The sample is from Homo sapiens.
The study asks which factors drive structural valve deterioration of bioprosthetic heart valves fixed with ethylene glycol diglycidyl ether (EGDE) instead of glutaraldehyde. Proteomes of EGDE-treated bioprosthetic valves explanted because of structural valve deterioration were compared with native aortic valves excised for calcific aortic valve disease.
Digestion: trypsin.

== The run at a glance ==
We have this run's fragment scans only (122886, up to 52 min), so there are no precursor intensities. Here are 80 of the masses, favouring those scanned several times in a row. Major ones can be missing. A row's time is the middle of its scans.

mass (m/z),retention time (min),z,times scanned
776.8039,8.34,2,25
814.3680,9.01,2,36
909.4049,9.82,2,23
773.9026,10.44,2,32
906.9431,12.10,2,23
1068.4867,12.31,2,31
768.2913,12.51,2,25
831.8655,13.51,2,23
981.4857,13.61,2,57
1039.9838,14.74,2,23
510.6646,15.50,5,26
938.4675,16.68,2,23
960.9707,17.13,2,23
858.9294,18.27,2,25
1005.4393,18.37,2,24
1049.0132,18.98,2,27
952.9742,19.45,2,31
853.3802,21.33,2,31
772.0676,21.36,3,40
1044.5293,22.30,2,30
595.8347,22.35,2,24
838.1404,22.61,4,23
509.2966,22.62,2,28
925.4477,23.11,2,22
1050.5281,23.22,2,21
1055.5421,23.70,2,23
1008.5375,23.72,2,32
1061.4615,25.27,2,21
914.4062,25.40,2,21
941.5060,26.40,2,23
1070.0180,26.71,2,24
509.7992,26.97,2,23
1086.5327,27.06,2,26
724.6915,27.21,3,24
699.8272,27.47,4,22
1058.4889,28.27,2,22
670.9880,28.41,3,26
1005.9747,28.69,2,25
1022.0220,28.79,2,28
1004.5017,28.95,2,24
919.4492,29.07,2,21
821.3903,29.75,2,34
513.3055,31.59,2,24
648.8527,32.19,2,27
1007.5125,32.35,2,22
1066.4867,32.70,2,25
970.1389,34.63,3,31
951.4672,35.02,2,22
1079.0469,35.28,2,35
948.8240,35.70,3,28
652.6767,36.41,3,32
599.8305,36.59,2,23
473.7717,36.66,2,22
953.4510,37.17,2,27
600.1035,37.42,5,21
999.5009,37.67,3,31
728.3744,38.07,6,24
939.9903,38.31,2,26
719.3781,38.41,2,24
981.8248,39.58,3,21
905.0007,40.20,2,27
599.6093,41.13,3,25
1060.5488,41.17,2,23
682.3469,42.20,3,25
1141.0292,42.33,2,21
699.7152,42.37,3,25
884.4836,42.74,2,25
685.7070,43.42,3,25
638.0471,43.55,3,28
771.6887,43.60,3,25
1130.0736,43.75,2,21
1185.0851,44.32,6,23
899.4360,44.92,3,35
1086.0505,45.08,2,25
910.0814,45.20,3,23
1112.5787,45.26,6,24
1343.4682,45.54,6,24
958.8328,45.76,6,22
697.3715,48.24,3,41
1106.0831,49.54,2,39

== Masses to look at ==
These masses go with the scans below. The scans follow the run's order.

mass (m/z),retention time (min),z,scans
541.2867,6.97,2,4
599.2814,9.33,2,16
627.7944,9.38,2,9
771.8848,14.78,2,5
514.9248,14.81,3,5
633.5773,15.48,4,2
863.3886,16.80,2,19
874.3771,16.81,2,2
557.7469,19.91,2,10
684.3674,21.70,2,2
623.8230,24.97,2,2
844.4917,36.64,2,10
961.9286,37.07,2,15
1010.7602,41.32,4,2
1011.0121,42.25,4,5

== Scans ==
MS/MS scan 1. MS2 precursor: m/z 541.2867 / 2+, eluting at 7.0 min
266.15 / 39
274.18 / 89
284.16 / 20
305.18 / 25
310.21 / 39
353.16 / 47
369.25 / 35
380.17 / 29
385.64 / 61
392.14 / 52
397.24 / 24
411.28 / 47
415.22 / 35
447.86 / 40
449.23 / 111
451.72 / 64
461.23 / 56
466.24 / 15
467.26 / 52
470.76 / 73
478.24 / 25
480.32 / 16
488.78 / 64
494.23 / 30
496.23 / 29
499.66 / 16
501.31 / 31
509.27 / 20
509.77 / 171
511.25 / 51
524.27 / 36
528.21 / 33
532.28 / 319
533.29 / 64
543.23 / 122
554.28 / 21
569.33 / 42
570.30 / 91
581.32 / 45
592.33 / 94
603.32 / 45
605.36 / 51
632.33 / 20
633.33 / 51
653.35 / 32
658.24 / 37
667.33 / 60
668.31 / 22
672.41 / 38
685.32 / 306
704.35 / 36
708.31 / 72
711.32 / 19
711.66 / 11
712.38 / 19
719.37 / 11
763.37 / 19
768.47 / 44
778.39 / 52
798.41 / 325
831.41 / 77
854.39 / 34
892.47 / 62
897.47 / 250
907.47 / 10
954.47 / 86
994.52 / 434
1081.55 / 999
Possible identities:
1) SPVIDHQGTK, probability 0.99
Assigned peaks: y9 (994.52), y7 (798.41), prec-H2O++ (532.28), y6 (685.32), y8 (897.47), y5 (570.30), b3-H2O (266.15), y4-H2O (415.22), IDHQ internal (494.23), y3 (305.18), b4 (397.24), b3 (284.16)

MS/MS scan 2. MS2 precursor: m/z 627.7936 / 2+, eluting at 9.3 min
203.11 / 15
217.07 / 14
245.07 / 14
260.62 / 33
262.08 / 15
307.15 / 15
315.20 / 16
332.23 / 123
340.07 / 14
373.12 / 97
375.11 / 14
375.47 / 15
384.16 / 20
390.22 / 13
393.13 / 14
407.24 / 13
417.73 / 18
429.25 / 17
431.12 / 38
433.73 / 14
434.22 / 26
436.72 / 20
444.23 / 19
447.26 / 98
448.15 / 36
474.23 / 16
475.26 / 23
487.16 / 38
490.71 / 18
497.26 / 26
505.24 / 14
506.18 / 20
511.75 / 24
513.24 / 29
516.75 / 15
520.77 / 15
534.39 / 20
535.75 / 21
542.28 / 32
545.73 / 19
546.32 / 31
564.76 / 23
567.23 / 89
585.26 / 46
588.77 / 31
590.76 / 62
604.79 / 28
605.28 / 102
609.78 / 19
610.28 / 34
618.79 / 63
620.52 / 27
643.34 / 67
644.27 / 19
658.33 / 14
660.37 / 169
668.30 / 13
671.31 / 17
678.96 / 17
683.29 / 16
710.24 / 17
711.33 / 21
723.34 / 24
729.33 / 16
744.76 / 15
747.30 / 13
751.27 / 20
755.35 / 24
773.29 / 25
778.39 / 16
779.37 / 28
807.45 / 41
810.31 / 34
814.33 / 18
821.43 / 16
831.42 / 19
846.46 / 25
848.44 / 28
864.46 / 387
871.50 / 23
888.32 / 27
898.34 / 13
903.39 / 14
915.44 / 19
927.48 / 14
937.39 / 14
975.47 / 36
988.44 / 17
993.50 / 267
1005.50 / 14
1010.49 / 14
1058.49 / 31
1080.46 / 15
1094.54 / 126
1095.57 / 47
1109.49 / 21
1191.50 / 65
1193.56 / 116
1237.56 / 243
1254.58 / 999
Possible identities:
1) C[Carbamidomethyl]TEGFNVDK[Carbamidomethyl]K, probability 0.70
2) C[Carbamidomethyl]TEGFNVDKK[Carbamidomethyl], probability 0.05
Assigned peaks (best match): prec (1254.58), y7 (864.46), y8 (993.50), y5 (660.37), y9 (1094.54), y2 (332.23), y3 (447.26), b3-H2O (373.12), y5-NH3 (643.34), prec-H2O++ (618.79), y6 (807.45), y8-H2O (975.47), b4 (448.15), y4 (546.32), y8++ (497.26), y7-H2O (846.46), b9-H2O++ (545.73), y3-H2O (429.25), y2-NH3 (315.20), b2 (262.08)

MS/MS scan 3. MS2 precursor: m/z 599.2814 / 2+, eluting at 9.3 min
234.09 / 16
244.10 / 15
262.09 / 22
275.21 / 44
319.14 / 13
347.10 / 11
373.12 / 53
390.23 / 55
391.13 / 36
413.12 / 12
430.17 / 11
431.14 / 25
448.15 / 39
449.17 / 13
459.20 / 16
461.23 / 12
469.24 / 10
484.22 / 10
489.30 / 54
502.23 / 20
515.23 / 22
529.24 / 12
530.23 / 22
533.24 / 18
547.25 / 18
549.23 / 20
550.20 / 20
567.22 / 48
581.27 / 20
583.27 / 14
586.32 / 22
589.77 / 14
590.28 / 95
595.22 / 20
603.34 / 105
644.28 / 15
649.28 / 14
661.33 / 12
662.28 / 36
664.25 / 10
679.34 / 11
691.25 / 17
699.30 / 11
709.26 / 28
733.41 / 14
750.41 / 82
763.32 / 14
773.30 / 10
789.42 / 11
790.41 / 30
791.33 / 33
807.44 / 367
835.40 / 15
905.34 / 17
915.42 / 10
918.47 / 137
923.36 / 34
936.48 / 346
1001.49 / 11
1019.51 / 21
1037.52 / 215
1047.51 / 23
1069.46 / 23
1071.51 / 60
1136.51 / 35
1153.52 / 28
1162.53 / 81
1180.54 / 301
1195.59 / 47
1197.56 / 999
Possible identities:
1) C[Carbamidomethyl]TEGFNVDKK, probability 0.99
Assigned peaks: prec (1197.56), y7 (807.44), y8 (936.48), y9 (1037.52), y8-H2O (918.47), y5 (603.34), prec-H2O++ (590.28), y6 (750.41), y3 (390.23), y4 (489.30), b3-H2O (373.12), a5 (567.22), y2 (275.21), b4 (448.15), b3 (391.13), b8 (923.36), y7-NH3 (790.41), b6 (709.26), b2 (262.09), y5-NH3 (586.32), y9-H2O (1019.51), b5 (595.22), b6-H2O (691.25), b8-H2O (905.34), a2 (234.09), GFN internal (319.14), y7-H2O (789.42)

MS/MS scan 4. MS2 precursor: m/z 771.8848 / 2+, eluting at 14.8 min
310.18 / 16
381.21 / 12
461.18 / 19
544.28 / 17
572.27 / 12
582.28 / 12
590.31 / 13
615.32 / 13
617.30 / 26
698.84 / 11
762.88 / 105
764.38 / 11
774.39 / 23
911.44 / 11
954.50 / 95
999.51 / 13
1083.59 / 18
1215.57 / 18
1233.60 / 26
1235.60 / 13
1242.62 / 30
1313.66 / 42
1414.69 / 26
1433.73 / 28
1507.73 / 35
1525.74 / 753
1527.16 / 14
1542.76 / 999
Possible identities:
1) QTAC[Carbamidomethyl]KPEIAYAYK, probability 0.99
Assigned peaks: prec (1542.76), prec-H2O++ (762.88), y8 (954.50), y11 (1313.66), y10 (1242.62), b11 (1233.60), b11++ (617.30), y12 (1414.69), b4 (461.18), b11-H2O (1215.57), y4 (544.28), y2 (310.18), y5 (615.32), b9 (999.51), y3 (381.21), b8-NH3 (911.44), b12++ (698.84)

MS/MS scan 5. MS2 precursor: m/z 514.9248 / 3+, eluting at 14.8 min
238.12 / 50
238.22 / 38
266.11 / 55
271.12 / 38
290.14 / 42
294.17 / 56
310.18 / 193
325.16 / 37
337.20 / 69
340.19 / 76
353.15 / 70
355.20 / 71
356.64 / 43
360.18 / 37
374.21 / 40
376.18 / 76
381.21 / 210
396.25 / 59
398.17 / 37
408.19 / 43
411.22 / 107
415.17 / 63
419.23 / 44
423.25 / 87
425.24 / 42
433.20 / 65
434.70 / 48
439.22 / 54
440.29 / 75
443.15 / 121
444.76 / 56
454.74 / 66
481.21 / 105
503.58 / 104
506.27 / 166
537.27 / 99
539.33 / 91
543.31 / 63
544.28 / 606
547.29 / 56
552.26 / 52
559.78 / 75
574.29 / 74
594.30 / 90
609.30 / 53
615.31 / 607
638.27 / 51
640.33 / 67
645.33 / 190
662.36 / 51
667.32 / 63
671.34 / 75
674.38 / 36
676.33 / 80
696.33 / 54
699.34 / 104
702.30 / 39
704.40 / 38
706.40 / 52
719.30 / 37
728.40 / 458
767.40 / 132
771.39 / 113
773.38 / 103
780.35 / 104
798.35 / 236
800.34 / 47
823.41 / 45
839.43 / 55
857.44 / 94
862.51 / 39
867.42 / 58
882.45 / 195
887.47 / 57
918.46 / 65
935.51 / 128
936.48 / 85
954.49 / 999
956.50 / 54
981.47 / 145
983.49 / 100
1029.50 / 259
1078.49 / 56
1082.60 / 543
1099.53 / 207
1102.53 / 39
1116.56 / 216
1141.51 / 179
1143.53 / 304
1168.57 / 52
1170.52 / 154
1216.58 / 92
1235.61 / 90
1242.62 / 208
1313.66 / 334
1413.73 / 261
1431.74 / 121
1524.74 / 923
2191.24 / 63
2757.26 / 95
The same neutral mass as scan 4, in a different charge state and at about the same time. Shared peaks include that scan's y2, y3, y4, y5, y8, y10 and y11.
Possible identities:
1) QTAC[Carbamidomethyl]KPEIAYAYK, probability 0.99
Assigned peaks: y8 (954.49), y5 (615.31), y4 (544.28), y9 (1082.60), y6 (728.40), y11 (1313.66), b7-NH3 (798.35), y3 (381.21), y10 (1242.62), y2 (310.18), PEIAYA internal (645.33), b9-H2O (981.47), PEIA internal (411.22), y12-NH3++ (699.34), y7 (857.44), y8-H2O (936.48), PEI internal (340.19), PEIAY internal (574.29), KPE internal (355.20), y7-H2O (839.43), IAYA internal (419.23), b7++ (408.19), YAY internal (398.17)

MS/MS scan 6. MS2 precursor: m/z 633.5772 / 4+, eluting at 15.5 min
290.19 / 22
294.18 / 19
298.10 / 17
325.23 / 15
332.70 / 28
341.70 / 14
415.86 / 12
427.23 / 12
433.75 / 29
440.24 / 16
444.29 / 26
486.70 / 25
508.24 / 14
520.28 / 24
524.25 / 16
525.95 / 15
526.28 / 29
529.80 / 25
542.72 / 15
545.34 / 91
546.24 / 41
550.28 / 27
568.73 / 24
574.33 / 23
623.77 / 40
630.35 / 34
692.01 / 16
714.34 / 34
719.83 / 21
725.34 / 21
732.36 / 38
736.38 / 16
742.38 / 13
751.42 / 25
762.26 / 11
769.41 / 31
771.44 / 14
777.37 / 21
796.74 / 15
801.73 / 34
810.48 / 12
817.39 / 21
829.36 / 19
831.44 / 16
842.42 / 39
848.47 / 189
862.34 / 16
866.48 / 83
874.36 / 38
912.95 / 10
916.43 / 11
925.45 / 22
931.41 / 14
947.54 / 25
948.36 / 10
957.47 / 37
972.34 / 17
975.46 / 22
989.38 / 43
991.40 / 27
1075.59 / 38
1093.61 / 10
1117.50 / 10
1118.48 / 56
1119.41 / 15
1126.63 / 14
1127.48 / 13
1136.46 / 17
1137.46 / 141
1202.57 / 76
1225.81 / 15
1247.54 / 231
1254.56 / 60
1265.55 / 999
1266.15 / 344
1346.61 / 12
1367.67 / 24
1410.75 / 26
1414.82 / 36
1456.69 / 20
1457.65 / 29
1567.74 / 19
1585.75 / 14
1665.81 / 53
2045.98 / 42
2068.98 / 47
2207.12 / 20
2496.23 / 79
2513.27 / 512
Possible identities:
1) KPVDEYKD[Dehydrated]C[Carbamidomethyl]HLAQVPSHTVVAR, probability 0.50
2) KPVDEYKDC[Carbamidomethyl]HLAQVPS[Dehydrated]HTVVAR, probability 0.20
3) KPVD[Dehydrated]EYKDC[Carbamidomethyl]HLAQVPSHTVVAR, probability 0.05
4) KPVDE[Dehydrated]YKDC[Carbamidomethyl]HLAQVPSHTVVAR, probability 0.05
Assigned peaks (best match): prec++ (1266.15), y8-H2O (848.47), y5 (545.34), y8 (866.48), b10 (1254.56), b14 (1665.81), y10-H2O (1075.59), b6 (732.36), b8 (957.47), y13 (1414.82), y21+++ (801.73), b6-H2O (714.34), y8++ (433.75), y6-H2O++ (332.70), y4 (444.29), y9-H2O (947.54), y7-H2O (751.42), b11 (1367.67), b16++ (925.45), b12++ (719.83), b3 (325.23), y6++ (341.70), b16-H2O++ (916.43), b9 (1117.50), y10 (1093.61)

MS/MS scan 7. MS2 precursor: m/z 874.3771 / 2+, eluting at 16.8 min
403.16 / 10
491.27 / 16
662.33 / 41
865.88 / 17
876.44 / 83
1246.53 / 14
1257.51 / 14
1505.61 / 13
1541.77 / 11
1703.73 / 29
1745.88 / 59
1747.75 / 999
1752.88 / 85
Possible identities:
1) IEC[Carbamidomethyl]VSAETTEDC[Carbamidomethyl]IAK with a sodium ion in place of a proton (+21.982 Da); the site is not settled, probability 0.40
Assigned peaks: prec (1747.75), prec-NH3++ (865.88), y4 (491.27), b11 (1257.51), y11 (1246.53), y13 (1505.61), b3 (403.16)

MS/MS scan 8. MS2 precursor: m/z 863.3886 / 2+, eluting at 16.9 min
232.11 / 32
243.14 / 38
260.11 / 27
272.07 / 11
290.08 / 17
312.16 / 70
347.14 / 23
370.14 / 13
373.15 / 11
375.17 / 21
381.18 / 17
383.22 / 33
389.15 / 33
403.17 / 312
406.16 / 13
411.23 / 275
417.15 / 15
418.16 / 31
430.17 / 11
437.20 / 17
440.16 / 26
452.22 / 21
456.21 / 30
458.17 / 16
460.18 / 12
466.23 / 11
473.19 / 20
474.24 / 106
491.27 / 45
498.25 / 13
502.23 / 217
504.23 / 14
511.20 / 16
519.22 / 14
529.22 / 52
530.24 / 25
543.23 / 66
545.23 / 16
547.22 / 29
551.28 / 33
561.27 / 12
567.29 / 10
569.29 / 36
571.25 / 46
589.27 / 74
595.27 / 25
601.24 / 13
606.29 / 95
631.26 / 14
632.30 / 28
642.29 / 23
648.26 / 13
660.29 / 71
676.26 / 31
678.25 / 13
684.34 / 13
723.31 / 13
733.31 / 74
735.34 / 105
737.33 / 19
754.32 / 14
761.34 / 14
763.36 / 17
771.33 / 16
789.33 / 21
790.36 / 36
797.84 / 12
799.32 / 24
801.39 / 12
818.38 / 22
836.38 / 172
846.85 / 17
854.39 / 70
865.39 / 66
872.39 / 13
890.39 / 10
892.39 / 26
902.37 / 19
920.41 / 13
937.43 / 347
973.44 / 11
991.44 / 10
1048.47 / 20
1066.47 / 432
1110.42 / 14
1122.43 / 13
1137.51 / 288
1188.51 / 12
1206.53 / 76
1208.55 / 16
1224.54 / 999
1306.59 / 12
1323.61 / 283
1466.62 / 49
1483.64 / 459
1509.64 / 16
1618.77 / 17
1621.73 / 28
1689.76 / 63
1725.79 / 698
Possible identities:
1) IEC[Carbamidomethyl]VSAETTEDC[Carbamidomethyl]IAK, probability 0.99
Assigned peaks: y11 (1224.54), y13 (1483.64), y9 (1066.47), y8 (937.43), b3 (403.17), y10 (1137.51), y12 (1323.61), b4 (502.23), y7 (836.38), y4-NH3 (474.24), y6 (735.34), y5 (606.29), y11-H2O (1206.53), b5 (589.27), y13-H2O++ (733.31), b6 (660.29), prec-H2O++ (854.39), y13-NH3 (1466.62), b5-H2O (571.25), y4 (491.27), EC[Carbamidomethyl]V internal (389.15), C[Carbamidomethyl]V-CO internal (232.11), C[Carbamidomethyl]V internal (260.11), C[Carbamidomethyl]VS internal (347.14), b6-H2O (642.29), y7-H2O (818.38), a3 (375.17), y9-H2O (1048.47), EC[Carbamidomethyl] internal (290.08), b7-H2O (771.33), b8-H2O (872.39), y8-NH3 (920.41), y14-H2O++ (797.84), a5 (561.27), y12-NH3 (1306.59), b9-H2O (973.44), EC[Carbamidomethyl]-H2O internal (272.07), b9 (991.44), b8 (890.39)

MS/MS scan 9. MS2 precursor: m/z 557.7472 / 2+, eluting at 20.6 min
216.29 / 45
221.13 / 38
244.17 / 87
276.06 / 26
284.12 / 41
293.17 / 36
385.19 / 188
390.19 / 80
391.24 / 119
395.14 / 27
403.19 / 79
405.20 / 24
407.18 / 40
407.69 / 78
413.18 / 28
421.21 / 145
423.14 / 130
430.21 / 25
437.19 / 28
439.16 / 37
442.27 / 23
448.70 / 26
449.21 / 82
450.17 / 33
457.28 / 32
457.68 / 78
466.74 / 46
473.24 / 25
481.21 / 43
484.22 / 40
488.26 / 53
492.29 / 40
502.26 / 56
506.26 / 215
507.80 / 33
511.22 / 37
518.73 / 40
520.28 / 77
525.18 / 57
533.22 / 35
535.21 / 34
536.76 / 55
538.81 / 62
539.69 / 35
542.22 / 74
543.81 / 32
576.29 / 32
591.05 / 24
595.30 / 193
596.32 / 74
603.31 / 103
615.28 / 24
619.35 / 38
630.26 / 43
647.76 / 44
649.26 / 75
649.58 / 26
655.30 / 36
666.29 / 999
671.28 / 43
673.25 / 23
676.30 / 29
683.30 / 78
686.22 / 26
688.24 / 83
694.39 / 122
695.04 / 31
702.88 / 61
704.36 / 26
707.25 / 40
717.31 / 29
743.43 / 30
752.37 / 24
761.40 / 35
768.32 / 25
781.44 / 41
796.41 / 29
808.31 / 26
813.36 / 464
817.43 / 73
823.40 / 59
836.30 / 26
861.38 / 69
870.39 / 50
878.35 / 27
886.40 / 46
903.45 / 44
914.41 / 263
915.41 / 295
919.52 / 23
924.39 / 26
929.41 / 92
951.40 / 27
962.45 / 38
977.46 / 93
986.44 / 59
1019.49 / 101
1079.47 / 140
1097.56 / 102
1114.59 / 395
Possible identities: none found

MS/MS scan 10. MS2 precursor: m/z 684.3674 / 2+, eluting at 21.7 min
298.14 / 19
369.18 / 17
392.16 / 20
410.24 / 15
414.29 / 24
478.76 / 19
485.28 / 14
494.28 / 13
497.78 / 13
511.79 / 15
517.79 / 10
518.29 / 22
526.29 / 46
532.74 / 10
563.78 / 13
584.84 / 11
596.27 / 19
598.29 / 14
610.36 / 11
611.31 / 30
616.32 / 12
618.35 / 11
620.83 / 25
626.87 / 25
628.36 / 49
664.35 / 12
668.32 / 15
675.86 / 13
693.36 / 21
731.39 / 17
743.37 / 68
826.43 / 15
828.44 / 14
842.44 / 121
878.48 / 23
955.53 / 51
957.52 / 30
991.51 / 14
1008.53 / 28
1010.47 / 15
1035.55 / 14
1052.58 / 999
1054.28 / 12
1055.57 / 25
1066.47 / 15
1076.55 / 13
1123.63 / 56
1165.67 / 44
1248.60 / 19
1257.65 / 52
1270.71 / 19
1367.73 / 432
Possible identities:
1) DSLPLVDTHSKR, probability 0.99
Assigned peaks: y9 (1052.58), y7 (842.44), y6 (743.37), y8 (955.53), y5 (628.36), y10 (1165.67), b3-H2O (298.14), y9-NH3 (1035.55), prec-NH3++ (675.86), y9-H2O++ (517.79)

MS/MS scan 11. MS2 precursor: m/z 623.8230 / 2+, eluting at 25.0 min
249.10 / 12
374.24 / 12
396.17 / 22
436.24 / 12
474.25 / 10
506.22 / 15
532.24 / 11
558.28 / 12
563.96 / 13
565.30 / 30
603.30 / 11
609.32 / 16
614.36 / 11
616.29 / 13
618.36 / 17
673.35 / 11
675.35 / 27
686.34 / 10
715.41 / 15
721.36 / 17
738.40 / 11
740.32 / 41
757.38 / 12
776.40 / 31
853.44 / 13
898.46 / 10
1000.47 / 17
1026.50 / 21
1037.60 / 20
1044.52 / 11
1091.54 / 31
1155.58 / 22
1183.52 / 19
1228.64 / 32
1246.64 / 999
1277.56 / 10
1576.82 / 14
Possible identities:
1) MN[Ammonia-loss]FRPGVLSSR, probability 0.35
Assigned peaks: prec (1246.64), y6 (618.36), y7 (715.41), b4 (532.24), b8 (898.46)

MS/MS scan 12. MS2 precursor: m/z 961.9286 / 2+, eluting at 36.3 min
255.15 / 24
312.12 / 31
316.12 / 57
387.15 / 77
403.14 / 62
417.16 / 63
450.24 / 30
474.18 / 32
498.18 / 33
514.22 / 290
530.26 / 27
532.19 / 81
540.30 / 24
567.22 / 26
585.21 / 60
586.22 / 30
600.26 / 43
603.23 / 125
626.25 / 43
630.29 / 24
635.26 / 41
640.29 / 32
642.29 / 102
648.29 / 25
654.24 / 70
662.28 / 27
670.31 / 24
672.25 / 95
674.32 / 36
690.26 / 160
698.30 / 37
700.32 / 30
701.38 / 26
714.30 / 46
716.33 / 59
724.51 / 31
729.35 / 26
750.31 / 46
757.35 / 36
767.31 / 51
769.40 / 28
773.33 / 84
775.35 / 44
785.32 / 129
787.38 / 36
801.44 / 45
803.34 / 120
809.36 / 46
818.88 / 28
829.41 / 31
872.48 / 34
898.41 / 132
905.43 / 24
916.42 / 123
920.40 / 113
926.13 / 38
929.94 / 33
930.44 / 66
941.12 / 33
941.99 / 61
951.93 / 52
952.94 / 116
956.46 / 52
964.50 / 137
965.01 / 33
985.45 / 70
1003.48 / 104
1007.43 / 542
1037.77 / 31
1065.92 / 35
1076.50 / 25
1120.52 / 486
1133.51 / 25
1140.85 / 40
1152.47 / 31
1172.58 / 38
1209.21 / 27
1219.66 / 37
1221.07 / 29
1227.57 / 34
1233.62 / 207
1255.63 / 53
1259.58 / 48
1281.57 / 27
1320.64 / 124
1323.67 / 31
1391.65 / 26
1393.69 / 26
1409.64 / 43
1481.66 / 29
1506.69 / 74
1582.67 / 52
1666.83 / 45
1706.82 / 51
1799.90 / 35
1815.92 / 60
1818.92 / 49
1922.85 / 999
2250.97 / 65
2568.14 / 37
Possible identities:
1) SEAEDASLLSFMQGYM[Oxidation]K, probability 0.99
Assigned peaks: prec (1922.85), y8 (1007.43), y9 (1120.52), y10 (1233.62), b7 (690.26), b9-H2O (898.41), b8-H2O (785.32), b6 (603.23), y11 (1320.64), b9 (916.42), b8 (803.34), prec-H2O++ (952.94), y7 (920.40), b10 (1003.48), y5 (642.29), b7-H2O (672.25), y6 (773.33), b5 (532.19), AEDA internal (387.15), y13 (1506.69), b10-H2O (985.45), b4 (417.16), EDAS internal (403.14), b6-H2O (585.21), AED internal (316.12), y14-H2O++ (809.36), a8 (775.35), b13 (1409.64), y4-CH4SO (450.24), b12 (1281.57), y12 (1391.65)

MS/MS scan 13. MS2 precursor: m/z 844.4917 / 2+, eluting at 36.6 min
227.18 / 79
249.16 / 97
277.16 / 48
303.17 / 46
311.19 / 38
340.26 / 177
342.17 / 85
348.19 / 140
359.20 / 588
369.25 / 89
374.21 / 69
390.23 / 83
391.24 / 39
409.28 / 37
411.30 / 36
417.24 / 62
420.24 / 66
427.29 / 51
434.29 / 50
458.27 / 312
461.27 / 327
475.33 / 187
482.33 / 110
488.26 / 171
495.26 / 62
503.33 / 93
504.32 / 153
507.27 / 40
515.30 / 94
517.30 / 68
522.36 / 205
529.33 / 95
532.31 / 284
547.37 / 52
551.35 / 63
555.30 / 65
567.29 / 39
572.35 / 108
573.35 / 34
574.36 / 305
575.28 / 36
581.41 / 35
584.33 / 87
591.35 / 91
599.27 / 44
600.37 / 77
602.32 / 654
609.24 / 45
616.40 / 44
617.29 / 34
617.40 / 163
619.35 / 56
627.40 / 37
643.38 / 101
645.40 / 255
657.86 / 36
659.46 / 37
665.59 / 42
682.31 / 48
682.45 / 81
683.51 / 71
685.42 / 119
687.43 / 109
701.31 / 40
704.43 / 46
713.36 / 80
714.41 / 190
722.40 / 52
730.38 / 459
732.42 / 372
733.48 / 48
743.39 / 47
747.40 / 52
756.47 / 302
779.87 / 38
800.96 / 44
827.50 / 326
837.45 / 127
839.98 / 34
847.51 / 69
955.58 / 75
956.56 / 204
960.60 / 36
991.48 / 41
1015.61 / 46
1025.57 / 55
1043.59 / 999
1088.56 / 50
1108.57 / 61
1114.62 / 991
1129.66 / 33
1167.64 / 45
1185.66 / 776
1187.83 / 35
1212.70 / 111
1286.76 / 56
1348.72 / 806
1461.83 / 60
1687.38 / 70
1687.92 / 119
Possible identities: unidentified

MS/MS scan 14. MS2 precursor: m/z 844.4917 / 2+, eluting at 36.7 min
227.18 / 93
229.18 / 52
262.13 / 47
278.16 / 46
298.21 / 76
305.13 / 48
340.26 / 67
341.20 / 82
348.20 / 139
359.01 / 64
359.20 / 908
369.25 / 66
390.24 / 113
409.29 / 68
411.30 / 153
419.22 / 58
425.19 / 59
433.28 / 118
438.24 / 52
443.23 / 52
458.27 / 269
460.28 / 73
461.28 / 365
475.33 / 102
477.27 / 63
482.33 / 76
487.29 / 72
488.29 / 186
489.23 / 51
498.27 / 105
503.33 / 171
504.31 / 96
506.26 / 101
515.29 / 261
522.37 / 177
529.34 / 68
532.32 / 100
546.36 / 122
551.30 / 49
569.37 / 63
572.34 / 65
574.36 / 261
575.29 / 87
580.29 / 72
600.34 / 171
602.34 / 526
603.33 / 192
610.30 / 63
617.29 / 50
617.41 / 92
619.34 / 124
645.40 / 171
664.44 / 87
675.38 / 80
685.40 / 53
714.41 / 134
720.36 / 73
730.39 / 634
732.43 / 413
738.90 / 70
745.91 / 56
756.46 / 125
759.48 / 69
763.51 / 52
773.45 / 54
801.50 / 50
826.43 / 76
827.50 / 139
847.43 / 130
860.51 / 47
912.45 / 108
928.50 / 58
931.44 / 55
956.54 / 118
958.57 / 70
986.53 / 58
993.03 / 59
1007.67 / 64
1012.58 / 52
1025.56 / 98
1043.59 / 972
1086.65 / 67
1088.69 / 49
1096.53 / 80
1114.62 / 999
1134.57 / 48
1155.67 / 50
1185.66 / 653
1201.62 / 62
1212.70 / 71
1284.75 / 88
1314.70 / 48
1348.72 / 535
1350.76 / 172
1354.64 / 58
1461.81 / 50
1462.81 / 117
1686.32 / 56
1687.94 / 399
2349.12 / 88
Possible identities: unidentified

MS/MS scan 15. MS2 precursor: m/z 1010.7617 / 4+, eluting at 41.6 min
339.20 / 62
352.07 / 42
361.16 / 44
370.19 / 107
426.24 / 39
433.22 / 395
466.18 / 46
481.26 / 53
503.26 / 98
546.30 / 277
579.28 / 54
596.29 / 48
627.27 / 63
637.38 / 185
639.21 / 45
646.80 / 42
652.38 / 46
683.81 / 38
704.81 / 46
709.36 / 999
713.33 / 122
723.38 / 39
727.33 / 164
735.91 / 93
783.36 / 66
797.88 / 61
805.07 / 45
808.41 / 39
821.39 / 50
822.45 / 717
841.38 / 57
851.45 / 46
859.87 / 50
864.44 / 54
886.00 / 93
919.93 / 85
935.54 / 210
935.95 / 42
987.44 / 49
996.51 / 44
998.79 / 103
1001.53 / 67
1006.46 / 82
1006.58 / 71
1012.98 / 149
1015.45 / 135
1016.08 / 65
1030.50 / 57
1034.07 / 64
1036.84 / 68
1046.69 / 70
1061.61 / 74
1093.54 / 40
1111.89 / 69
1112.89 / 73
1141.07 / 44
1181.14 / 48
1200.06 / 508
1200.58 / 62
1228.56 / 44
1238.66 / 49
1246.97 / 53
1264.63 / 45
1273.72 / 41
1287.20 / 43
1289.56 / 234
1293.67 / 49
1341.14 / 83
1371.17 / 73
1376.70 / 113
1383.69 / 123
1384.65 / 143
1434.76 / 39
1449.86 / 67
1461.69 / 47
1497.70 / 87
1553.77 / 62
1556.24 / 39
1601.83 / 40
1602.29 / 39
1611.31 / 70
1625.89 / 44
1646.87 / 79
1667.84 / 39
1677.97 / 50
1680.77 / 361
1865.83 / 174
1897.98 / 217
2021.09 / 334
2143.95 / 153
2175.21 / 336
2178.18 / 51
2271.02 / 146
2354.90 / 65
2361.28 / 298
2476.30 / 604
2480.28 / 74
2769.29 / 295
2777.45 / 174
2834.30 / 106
Possible identities:
1) SSQSLLHSNGYNYLDWYLQKPGQSPQLLIYLGSNR, probability 0.90
Assigned peaks: y6 (709.36), y7 (822.45), y21 (2476.30), y4 (433.22), y19 (2175.21), y20 (2361.28), y5 (546.30), y8 (935.54), y11++ (637.38), b16 (1865.83), y13-H2O++ (735.91), y16++ (886.00), b17-NH3++ (1006.46), y18++ (1006.58), PQL internal (339.20), y21++ (1238.66), y20++ (1181.14), y15-NH3 (1625.89), y11 (1273.72), SPQL internal (426.24)

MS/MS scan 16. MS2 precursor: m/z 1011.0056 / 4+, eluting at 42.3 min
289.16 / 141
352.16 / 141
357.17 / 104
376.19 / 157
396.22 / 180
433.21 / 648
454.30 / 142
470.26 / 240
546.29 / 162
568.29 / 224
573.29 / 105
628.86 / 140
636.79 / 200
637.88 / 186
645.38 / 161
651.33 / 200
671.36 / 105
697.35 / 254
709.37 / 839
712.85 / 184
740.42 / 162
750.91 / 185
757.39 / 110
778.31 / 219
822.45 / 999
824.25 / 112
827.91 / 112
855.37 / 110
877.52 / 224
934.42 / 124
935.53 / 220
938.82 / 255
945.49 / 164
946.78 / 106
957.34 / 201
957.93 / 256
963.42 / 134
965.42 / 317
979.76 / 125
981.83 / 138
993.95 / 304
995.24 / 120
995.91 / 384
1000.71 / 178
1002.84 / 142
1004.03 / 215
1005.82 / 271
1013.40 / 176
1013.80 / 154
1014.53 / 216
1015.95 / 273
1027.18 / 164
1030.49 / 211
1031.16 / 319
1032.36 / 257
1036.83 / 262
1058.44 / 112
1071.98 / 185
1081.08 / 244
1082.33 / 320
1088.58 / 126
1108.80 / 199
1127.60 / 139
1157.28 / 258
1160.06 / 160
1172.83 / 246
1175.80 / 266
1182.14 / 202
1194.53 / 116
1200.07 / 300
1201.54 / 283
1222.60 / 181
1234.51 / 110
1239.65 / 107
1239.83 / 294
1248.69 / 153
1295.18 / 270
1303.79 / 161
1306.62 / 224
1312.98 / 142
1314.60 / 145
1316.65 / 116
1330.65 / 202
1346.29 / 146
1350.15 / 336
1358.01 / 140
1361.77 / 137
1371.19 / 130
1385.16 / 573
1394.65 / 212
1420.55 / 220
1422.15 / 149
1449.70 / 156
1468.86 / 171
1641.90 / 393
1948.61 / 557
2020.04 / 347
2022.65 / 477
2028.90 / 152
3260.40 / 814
Possible identities:
1) SSQSLLHSN[Deamidated]GYNYLDWYLQKPGQSPQLLIYLGSNR, probability 0.40
2) SSQSLLHSNGYN[Deamidated]YLDWYLQKPGQSPQLLIYLGSNR, probability 0.10
3) SSQSLLHSNGYNYLDWYLQ[Deamidated]KPGQSPQLLIYLGSNR, probability 0.10
4) SSQSLLHSNGYNYLDWYLQKPGQ[Deamidated]SPQLLIYLGSNR, probability 0.05
Assigned peaks (best match): y7 (822.45), y6 (709.37), y4 (433.21), b20++ (1200.07), y22++ (1295.18), y8 (935.53), b18++ (1071.98), b32+++ (1222.60), y5 (546.29), y3 (376.19), y2 (289.16), y11-NH3++ (628.86)

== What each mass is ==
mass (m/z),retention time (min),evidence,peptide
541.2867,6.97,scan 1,SPVIDHQGTK
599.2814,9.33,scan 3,C[Carbamidomethyl]TEGFNVDKK
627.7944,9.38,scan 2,C[Carbamidomethyl]TEGFNVDK[Carbamidomethyl]K (uncertain)
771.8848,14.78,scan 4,QTAC[Carbamidomethyl]KPEIAYAYK
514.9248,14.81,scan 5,QTAC[Carbamidomethyl]KPEIAYAYK
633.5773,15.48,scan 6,KPVDEYKD[Dehydrated]C[Carbamidomethyl]HLAQVPSHTVVAR (site uncertain)
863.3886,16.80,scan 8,IEC[Carbamidomethyl]VSAETTEDC[Carbamidomethyl]IAK
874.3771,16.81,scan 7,IEC[Carbamidomethyl]VSAETTEDC[Carbamidomethyl]IAK with a sodium ion in place of a proton (+21.982 Da); the site is not settled (only a guess)
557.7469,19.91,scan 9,unknown
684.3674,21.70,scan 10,DSLPLVDTHSKR
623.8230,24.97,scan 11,MN[Ammonia-loss]FRPGVLSSR (only a guess)
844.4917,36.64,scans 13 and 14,unknown
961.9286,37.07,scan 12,SEAEDASLLSFMQGYM[Oxidation]K
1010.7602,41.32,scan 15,SSQSLLHSNGYNYLDWYLQKPGQSPQLLIYLGSNR
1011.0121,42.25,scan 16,SSQSLLHSN[Deamidated]GYNYLDWYLQKPGQSPQLLIYLGSNR (only a guess)